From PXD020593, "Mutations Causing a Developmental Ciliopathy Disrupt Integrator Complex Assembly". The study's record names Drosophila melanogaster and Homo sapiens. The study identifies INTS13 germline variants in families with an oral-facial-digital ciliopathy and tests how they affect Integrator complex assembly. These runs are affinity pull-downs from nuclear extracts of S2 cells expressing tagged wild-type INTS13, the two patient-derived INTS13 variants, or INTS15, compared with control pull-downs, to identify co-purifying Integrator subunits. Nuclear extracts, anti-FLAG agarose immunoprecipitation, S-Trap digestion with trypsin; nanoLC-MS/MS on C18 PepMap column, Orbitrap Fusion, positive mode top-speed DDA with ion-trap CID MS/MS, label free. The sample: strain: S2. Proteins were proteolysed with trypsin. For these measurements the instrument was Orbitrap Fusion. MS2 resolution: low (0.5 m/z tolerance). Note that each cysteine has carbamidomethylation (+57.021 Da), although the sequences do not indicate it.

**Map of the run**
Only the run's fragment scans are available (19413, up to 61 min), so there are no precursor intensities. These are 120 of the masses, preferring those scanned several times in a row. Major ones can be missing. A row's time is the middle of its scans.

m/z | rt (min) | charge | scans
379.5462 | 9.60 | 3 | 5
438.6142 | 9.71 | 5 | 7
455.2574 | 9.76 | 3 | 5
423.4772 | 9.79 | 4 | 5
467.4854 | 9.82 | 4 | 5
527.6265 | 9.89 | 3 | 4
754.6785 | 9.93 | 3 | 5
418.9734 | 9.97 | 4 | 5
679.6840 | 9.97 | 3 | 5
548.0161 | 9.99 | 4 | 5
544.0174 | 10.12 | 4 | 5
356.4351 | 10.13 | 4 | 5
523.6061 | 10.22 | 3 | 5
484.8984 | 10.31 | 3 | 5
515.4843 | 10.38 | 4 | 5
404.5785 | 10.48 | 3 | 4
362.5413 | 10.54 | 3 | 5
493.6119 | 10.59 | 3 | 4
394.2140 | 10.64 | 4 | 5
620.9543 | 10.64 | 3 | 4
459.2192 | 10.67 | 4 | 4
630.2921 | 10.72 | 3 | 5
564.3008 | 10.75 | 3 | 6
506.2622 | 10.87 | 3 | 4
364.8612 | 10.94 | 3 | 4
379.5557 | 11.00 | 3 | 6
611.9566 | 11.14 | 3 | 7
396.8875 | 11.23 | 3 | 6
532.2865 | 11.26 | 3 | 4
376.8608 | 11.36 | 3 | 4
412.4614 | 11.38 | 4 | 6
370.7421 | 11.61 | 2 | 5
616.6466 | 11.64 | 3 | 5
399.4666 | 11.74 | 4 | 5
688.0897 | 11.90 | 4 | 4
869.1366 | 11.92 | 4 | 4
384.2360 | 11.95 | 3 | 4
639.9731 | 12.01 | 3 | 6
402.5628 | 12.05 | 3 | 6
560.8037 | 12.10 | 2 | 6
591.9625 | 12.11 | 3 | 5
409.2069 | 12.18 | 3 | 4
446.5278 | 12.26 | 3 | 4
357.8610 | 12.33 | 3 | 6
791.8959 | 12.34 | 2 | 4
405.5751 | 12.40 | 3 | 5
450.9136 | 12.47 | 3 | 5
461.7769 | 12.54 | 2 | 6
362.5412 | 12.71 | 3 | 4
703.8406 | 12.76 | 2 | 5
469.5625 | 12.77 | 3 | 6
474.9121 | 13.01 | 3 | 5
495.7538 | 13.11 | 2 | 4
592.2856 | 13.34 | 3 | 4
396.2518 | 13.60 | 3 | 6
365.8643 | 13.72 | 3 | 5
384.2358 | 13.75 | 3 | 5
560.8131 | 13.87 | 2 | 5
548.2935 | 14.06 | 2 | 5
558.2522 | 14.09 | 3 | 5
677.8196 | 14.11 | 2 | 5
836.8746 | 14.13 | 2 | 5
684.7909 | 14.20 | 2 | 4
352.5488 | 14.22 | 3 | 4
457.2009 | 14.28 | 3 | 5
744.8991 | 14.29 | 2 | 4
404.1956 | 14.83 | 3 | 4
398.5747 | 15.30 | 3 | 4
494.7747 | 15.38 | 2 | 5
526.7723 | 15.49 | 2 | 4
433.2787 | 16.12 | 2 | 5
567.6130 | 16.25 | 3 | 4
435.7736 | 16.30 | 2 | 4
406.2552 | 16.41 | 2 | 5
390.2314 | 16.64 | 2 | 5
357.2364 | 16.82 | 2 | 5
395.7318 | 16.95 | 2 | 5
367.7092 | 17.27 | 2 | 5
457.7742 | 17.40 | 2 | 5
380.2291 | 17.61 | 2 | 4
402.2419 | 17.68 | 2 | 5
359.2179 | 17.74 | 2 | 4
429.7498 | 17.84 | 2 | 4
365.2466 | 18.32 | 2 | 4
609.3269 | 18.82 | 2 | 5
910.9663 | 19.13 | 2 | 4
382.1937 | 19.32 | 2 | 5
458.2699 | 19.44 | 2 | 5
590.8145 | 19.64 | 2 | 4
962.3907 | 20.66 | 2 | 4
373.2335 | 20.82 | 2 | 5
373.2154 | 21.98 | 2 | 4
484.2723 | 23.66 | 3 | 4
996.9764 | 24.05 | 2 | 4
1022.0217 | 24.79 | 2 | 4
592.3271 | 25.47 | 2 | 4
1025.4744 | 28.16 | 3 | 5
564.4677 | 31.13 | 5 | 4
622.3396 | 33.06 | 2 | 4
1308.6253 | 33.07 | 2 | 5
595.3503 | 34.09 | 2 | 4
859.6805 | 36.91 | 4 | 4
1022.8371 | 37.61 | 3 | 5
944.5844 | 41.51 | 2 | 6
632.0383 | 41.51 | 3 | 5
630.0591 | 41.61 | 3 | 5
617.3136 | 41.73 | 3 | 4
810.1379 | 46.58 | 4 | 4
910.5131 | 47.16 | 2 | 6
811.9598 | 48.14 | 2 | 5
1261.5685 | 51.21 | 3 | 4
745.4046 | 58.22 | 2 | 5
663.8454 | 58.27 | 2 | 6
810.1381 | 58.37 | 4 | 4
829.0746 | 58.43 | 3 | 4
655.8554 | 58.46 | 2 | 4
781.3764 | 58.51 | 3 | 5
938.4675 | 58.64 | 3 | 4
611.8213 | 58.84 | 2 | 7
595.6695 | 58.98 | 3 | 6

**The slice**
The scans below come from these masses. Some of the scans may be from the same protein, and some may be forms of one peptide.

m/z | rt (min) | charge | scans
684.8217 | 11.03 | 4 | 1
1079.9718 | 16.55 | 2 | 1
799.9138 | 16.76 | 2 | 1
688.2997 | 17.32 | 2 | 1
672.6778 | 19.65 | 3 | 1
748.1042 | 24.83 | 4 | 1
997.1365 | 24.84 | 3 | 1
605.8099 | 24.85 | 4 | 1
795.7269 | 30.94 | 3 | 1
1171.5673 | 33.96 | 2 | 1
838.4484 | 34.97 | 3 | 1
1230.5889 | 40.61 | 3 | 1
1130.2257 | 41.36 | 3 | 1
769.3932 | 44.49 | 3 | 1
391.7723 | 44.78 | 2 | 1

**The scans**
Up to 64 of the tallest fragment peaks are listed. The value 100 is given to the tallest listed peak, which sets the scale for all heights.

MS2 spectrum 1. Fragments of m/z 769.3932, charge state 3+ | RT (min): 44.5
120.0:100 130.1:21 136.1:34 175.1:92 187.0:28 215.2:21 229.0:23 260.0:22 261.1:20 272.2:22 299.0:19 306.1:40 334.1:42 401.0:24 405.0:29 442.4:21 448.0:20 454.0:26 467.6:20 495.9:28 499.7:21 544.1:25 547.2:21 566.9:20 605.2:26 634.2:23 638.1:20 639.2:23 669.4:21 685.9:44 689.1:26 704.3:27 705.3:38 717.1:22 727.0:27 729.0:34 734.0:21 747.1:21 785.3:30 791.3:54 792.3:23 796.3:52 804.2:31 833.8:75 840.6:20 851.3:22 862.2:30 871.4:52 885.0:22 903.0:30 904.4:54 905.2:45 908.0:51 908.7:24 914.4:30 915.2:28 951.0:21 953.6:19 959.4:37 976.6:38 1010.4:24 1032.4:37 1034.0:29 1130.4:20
Ion assignments:
260.0: y2
605.2: y5
704.3: y6
791.3: y7
904.4: y8
229.0: b2
499.7: b11++
851.3: b17++
130.1: y1-NH3
272.2: a3
792.3: y7 isotope
Peptide: IN[Deamidated]ALTAAAEAACMILSVDETIK
Confidence in the match: good, 85%

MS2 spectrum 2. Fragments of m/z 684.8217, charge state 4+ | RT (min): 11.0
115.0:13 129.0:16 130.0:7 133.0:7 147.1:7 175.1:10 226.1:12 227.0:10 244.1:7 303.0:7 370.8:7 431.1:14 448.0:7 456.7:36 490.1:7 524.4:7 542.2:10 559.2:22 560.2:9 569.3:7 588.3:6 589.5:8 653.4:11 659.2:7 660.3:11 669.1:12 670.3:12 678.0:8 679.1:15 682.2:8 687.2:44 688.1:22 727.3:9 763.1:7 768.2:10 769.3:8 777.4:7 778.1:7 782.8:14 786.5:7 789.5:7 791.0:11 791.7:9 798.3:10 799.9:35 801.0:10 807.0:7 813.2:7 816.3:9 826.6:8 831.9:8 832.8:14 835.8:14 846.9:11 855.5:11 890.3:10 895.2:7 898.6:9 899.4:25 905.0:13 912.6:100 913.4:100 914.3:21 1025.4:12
Ion assignments:
175.1: y1
303.0: y2
431.1: y3
559.2: y4
687.2: y5
456.7: y7++
898.6: y14++
244.1: b2
799.9: b13++
912.6: b15++
798.3: y6-NH3
226.1: b2-H2O
768.2: b7-NH3
831.9: y20+++ or y13-H2O++
560.2: y4 isotope
688.1: y5 isotope
Peptide: DQQLNADRDREQEPEPQQQQQR
Confidence in the match: firm, 99%

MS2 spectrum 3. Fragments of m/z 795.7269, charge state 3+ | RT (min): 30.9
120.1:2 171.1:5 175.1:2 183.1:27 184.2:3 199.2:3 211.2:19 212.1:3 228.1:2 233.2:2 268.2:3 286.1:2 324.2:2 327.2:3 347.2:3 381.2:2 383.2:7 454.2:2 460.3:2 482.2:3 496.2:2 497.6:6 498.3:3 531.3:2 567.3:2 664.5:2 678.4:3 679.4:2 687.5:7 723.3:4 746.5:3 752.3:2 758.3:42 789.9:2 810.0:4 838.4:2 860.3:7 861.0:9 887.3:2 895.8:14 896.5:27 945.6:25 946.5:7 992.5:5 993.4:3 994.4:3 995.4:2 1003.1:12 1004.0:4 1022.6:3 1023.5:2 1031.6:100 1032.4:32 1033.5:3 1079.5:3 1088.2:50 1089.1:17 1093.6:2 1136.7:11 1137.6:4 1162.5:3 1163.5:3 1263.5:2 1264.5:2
Ion assignments:
175.1: y1
723.3: y6
838.4: y7
664.5: y11++
810.0: y13++
895.8: y15++
945.6: y16++
1003.1: y17++
1031.6: y18++
1088.2: y19++
1136.7: y20++
758.3: y20+++
211.2: b2
324.2: b3
381.2: b4
496.2: b5
687.5: b13-H2O++
183.1: a2
789.9: precursor-H2O+++
120.1: imm F
Peptide: LPIGDVATQYFADRDIFCAGR
Confidence in the match: firm, 99%

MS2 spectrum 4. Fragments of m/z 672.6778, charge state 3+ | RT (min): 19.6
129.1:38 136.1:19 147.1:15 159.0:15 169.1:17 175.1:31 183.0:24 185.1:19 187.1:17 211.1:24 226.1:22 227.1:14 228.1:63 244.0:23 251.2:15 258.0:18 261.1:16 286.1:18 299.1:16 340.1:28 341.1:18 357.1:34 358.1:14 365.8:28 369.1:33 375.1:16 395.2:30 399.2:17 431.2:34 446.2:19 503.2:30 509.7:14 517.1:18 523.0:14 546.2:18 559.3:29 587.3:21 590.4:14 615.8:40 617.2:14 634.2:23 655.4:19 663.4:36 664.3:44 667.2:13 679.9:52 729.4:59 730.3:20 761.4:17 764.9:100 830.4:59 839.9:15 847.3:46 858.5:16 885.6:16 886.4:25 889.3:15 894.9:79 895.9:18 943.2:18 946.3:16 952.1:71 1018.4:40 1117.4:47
Ion assignments:
175.1: y1
431.2: y3
546.2: y4
761.4: y6
889.3: y7
1018.4: y8
509.7: y8++
1117.4: y9
615.8: y10++
679.9: y11++
729.4: y12++
764.9: y13++
830.4: y14++
894.9: y15++
952.1: y16++
228.1: b2
357.1: b3
286.1: y2-NH3
211.1: b2-NH3
340.1: b3-NH3 or y8+++
559.3: b5 or y9++
Peptide: INEMAVQIVEQSKDQQR
Confidence in the match: firm, 99%

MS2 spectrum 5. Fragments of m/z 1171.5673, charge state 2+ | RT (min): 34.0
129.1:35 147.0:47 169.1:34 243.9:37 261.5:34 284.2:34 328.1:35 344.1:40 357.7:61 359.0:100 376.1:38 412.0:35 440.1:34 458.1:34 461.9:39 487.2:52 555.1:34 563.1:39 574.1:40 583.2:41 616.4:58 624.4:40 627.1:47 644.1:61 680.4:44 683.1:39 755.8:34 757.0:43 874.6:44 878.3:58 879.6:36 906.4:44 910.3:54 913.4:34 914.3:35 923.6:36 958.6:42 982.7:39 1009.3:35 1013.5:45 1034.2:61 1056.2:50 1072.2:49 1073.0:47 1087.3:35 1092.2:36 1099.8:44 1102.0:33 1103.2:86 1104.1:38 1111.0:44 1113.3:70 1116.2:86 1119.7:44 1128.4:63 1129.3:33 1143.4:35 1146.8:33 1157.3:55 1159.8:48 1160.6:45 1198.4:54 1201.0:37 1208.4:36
Ion assignments:
147.0: y1
487.2: y5
616.4: y6
913.4: y9
359.0: b3
458.1: b4
644.1: b6
1116.2: b10
440.1: b4-H2O
555.1: b5-H2O
627.1: b6-NH3
Peptide: NDEVDAIEDDVDVVVVEGSPVK
Confidence in the match: good, 90%

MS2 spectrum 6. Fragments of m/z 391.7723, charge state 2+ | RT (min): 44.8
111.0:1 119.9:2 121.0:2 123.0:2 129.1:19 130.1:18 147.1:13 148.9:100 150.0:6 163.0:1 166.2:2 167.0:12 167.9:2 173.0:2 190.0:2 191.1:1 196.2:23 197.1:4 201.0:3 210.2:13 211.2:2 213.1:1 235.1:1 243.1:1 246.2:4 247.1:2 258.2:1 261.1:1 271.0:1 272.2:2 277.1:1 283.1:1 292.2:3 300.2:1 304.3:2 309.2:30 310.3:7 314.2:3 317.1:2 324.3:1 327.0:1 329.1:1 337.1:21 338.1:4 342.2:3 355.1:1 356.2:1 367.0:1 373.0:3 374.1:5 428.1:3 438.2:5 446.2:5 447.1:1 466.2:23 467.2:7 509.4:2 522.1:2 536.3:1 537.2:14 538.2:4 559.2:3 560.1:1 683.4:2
Ion assignments: -
Peptide: no confident match

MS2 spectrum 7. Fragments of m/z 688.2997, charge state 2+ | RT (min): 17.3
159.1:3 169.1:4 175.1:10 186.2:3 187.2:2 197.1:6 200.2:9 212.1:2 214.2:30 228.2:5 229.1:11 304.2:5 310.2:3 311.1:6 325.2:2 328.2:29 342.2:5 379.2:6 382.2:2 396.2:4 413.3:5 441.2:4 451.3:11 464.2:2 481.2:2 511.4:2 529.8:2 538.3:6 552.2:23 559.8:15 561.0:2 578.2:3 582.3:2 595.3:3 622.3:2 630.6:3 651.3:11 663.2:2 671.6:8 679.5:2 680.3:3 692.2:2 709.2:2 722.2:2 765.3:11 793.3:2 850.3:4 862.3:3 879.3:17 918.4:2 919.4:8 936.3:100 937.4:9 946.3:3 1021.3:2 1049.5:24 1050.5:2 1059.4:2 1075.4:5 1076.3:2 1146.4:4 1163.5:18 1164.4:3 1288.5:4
Ion assignments:
175.1: y1
722.2: y8
793.3: y9
1021.3: y11
511.4: y11++
559.8: y12++
214.2: y2-H2O
679.5: precursor-H2O++
Peptide: AGEPPMAGGGMGMGR
Confidence in the match: tentative, 50%

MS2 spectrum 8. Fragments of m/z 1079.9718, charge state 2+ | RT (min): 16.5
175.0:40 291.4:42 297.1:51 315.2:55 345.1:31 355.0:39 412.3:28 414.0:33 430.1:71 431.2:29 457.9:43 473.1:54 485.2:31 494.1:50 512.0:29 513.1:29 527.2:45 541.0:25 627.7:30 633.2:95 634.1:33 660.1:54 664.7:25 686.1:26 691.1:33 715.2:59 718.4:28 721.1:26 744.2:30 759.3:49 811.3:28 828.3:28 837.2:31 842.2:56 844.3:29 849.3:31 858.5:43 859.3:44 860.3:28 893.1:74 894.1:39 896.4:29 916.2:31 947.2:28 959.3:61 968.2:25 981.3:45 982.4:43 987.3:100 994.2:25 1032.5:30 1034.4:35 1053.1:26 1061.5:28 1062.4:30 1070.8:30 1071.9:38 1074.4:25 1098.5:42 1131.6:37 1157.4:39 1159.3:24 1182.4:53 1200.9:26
Ion assignments:
633.2: y7
987.3: y10
345.1: b4
660.1: b7
828.3: b9
744.2: y8-NH3
527.2: b6-H2O
811.3: b9-NH3
430.1: a5
1070.8: precursor-H2O++
634.1: y7 isotope
Peptide: DGDGLSDPASEQPEQPSSASGK
Confidence in the match: good, 90%

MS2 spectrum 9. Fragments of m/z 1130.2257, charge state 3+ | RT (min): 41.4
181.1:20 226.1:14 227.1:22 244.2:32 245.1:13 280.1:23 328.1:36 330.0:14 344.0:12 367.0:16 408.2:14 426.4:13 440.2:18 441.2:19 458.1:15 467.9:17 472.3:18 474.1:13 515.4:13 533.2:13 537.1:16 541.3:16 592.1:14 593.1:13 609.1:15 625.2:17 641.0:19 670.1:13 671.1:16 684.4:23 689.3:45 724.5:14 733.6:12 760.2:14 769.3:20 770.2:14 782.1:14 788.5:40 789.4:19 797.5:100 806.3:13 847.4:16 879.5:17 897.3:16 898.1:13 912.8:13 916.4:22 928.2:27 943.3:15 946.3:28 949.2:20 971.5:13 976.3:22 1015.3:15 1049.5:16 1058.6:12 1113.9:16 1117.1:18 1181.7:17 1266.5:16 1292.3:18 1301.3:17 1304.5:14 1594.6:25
Ion assignments:
458.1: y4
684.4: y6
928.2: y8
1594.6: y14
797.5: y14++
847.4: y15++
330.0: b3
592.1: b5
769.3: b16++
946.3: b20++
440.2: y4-H2O
441.2: y4-NH3
760.2: b16-H2O++
Peptide: LESMMMTIDGAGTGAASAVPETPLQ[Deamidated]EDILAVLR
Confidence in the match: speculative, 25%
Also possible: LESMMMTIDGAGTGAASAVPETPLQEDILAVLR isolated at M+1, speculative, 5%
A deamidated peptide is hard to tell from a heavier isotope of the unmodified one.

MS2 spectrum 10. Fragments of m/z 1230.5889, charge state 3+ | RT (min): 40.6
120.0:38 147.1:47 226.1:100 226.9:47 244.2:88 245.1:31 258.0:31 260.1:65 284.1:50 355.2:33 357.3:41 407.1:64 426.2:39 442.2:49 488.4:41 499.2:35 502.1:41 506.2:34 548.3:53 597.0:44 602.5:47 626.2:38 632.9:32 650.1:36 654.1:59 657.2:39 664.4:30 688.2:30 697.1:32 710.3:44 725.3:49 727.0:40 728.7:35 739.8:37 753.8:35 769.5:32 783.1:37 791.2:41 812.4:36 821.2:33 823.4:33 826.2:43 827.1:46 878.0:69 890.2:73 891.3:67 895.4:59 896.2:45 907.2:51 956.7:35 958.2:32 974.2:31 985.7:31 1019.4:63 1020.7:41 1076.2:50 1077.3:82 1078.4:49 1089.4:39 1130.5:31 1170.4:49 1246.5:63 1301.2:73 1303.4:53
Ion assignments:
147.1: y1
260.1: y2
890.2: y8
1019.4: y9
1246.5: y12
1303.4: y13
654.1: b6
725.3: b7
1170.4: b12
895.4: b9-H2O
120.0: imm F
Peptide: LGEPQEATSSAVELENVGFSDLLGGLGEGDDDDLLK
Confidence in the match: good, 90%

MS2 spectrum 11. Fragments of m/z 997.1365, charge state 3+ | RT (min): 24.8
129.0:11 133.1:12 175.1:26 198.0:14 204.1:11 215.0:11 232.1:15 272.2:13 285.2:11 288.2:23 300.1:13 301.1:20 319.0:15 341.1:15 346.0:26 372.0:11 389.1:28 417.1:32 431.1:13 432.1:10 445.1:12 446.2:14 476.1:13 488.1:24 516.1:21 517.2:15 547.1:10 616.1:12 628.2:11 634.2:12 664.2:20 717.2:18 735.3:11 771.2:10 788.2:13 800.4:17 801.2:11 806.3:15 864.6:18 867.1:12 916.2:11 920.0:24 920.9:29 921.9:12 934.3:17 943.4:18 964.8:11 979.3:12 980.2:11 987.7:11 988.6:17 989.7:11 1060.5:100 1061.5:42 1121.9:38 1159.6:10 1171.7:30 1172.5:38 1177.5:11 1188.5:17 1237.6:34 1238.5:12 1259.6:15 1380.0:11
Ion assignments:
175.1: y1
717.2: y5
800.4: y13++
864.6: y14++
920.9: y15++
1121.9: y19++
1172.5: y20++
1237.6: y21++
232.1: b2
346.0: b4
417.1: b5
516.1: b6
735.3: b15-H2O++
389.1: a5
488.1: a6
Peptide: ACGGAVMTTANDIKPNVLGLCEHFEER
Confidence in the match: firm, 99%

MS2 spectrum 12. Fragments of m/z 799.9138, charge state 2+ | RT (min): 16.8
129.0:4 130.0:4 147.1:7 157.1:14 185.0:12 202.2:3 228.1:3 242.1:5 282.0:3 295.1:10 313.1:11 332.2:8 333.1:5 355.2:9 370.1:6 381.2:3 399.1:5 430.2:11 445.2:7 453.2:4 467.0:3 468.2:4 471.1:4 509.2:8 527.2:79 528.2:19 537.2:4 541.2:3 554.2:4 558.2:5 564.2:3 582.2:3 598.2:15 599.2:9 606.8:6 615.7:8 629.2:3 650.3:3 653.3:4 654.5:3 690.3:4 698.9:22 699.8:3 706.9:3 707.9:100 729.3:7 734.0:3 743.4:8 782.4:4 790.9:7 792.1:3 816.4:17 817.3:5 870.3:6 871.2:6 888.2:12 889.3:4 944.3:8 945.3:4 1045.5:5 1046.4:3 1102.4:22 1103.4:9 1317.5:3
Ion assignments:
147.1: y1
333.1: y3
430.2: y4
527.2: y5
598.2: y6
729.3: y7
816.4: y8
944.3: y9
1045.5: y10
1102.4: y11
615.7: y12++
1317.5: y13
707.9: y14++
743.4: y15++
185.0: b2
282.0: b3
554.2: b6
870.3: b9
129.0: y1-H2O
228.1: y2-H2O
509.2: y5-H2O
698.9: y14-H2O++
537.2: b6-NH3
157.1: a2
790.9: precursor-H2O++
528.2: y5 isotope
817.3: y8 isotope
945.3: y9 isotope
1046.4: y10 isotope
1103.4: y11 isotope
Peptide: LAPSQGTQSMAPPSVK
Confidence in the match: firm, 99%

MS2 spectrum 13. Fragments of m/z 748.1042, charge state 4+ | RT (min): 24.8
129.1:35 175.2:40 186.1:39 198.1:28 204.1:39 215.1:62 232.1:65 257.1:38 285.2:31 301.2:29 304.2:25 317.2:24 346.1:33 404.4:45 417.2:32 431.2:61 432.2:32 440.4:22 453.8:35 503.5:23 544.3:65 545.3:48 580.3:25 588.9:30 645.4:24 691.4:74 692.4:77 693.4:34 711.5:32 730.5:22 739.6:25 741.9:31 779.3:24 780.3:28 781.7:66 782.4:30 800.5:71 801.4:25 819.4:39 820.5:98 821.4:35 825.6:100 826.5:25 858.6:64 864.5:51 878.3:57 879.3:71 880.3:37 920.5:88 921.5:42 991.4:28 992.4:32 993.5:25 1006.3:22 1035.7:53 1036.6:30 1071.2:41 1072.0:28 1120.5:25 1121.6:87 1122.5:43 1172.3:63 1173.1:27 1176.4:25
The same neutral mass as scan 11, in a different charge state and at about the same time. The peaks in common include that scan's b2, b4, b5, y1, y13++, y14++, y19++ and y20++.
Ion assignments:
175.2: y1
304.2: y2
580.3: y4
1006.3: y7
1176.4: y9
588.9: y9++
645.4: y10++
800.5: y13++
864.5: y14++
1035.7: y17++
1071.2: y18++
1121.6: y19++
1172.3: y20++
825.6: y21+++
858.6: y22+++
232.1: b2
346.1: b4
417.2: b5
920.5: b10
992.4: b20++
730.5: b8-H2O
204.1: a2
921.5: b10 isotope
Peptide: ACGGAVMTTANDIKPNVLGLCEHFEER
Confidence in the match: firm, 99%

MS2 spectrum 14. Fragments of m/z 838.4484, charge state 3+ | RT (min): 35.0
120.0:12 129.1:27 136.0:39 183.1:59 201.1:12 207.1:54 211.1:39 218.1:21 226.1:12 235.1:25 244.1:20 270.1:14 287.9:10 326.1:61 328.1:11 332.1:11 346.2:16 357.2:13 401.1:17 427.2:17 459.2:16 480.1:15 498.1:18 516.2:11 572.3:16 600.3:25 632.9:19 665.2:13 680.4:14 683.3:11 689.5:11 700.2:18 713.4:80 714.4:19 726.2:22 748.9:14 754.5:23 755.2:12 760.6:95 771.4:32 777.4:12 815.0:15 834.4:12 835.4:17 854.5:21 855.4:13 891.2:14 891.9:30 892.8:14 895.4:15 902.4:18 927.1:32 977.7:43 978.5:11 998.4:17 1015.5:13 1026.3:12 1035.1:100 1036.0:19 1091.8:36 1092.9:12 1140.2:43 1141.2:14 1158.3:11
Ion assignments:
218.1: y2
346.2: y3
459.2: y4
572.3: y5
700.2: y6
771.4: y7
902.4: y8
1015.5: y9
665.2: y12++
713.4: y13++
777.4: y14++
835.4: y15++
891.9: y16++
927.1: y17++
977.7: y18++
1035.1: y19++
1091.8: y20++
1140.2: y21++
760.6: y21+++
815.0: y22+++
235.1: b2
332.1: b3
129.1: y1-H2O
201.1: y2-NH3
328.1: y3-H2O
998.4: y9-NH3
427.2: b4-H2O
632.9: b12-H2O++
207.1: a2
683.3: y6-NH3 or b13-H2O++
754.5: y7-NH3 or y21-H2O+++
136.0: imm Y
Peptide: AYPLDTALDKPPTDLMAQLLQAK
Confidence in the match: firm, 99%

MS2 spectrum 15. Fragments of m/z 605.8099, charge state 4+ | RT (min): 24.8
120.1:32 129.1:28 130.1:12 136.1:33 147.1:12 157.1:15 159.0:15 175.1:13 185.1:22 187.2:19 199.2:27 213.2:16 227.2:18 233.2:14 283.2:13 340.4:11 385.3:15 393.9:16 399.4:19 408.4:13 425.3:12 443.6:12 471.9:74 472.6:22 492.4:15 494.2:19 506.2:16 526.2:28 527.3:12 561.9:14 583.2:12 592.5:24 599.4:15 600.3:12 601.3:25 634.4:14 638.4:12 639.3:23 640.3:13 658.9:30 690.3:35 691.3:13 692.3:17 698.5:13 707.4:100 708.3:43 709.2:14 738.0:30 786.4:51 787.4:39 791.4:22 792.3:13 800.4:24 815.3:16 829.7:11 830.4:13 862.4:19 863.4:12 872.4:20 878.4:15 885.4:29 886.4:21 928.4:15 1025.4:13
Ion assignments:
147.1: y1
506.2: y4
872.4: y7
658.9: y11++
707.4: y12++
471.9: y12+++
800.4: y14++
494.2: b4
878.4: b8
129.1: y1-H2O
690.3: b6-H2O
120.1: imm F
691.3: b6-H2O isotope
Peptide: DLHQLTIGEPDQNSPLRPFDK
Confidence in the match: firm, 99%

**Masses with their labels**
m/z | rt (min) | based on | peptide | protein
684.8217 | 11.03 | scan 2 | DQQLNADRDREQEPEPQQQQQR | e(y)3
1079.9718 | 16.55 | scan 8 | DGDGLSDPASEQPEQPSSASGK | wapl
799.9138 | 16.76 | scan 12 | LAPSQGTQSMAPPSVK | Uncharacterized protein, isoform D (E1JIH4)
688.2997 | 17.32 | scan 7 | AGEPPMAGGGMGMGR (uncertain) | CCT7, if the peptide is right
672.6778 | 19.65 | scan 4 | INEMAVQIVEQSKDQQR | CCT7
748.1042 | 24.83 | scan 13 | ACGGAVMTTANDIKPNVLGLCEHFEER | CCT7
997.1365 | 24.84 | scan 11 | ACGGAVMTTANDIKPNVLGLCEHFEER | CCT7
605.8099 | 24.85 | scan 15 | DLHQLTIGEPDQNSPLRPFDK | Uncharacterized protein, isoform D (E1JIH4)
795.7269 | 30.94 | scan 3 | LPIGDVATQYFADRDIFCAGR | CCT7
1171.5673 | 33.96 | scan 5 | NDEVDAIEDDVDVVVVEGSPVK | scny
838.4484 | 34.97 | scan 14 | AYPLDTALDKPPTDLMAQLLQAK | e(y)3
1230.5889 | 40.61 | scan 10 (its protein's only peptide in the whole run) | LGEPQEATSSAVELENVGFSDLLGGLGEGDDDDLLK | Lpt (rests on one peptide)
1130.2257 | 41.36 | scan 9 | LESMMMTIDGAGTGAASAVPETPLQ[Deamidated]EDILAVLR (only a guess) | wapl, if the peptide is right
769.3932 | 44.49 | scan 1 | IN[Deamidated]ALTAAAEAACMILSVDETIK | CCT7
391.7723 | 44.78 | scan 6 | unknown | -

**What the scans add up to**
- Scans 1, 3, 4, 11 and 13: 4 peptides of T-complex protein 1 subunit eta (CCT7, Q9VHL2). These scans cover residues 135-151, 292-312, 324-350 and 499-520 of its 544 residues. Scan 7 may belong here too.
- Scans 2 and 14: 2 peptides of Supporter of activation of yellow protein (e(y)3, Q9VWF2). These scans cover residues 77-98 and 1554-1576 of its 2006 residues.
- Scans 12 and 15: 2 peptides of Uncharacterized protein, isoform D (Dmel\CG8478, E1JIH4). These scans cover residues 83-103 and 500-515 of its 576 residues.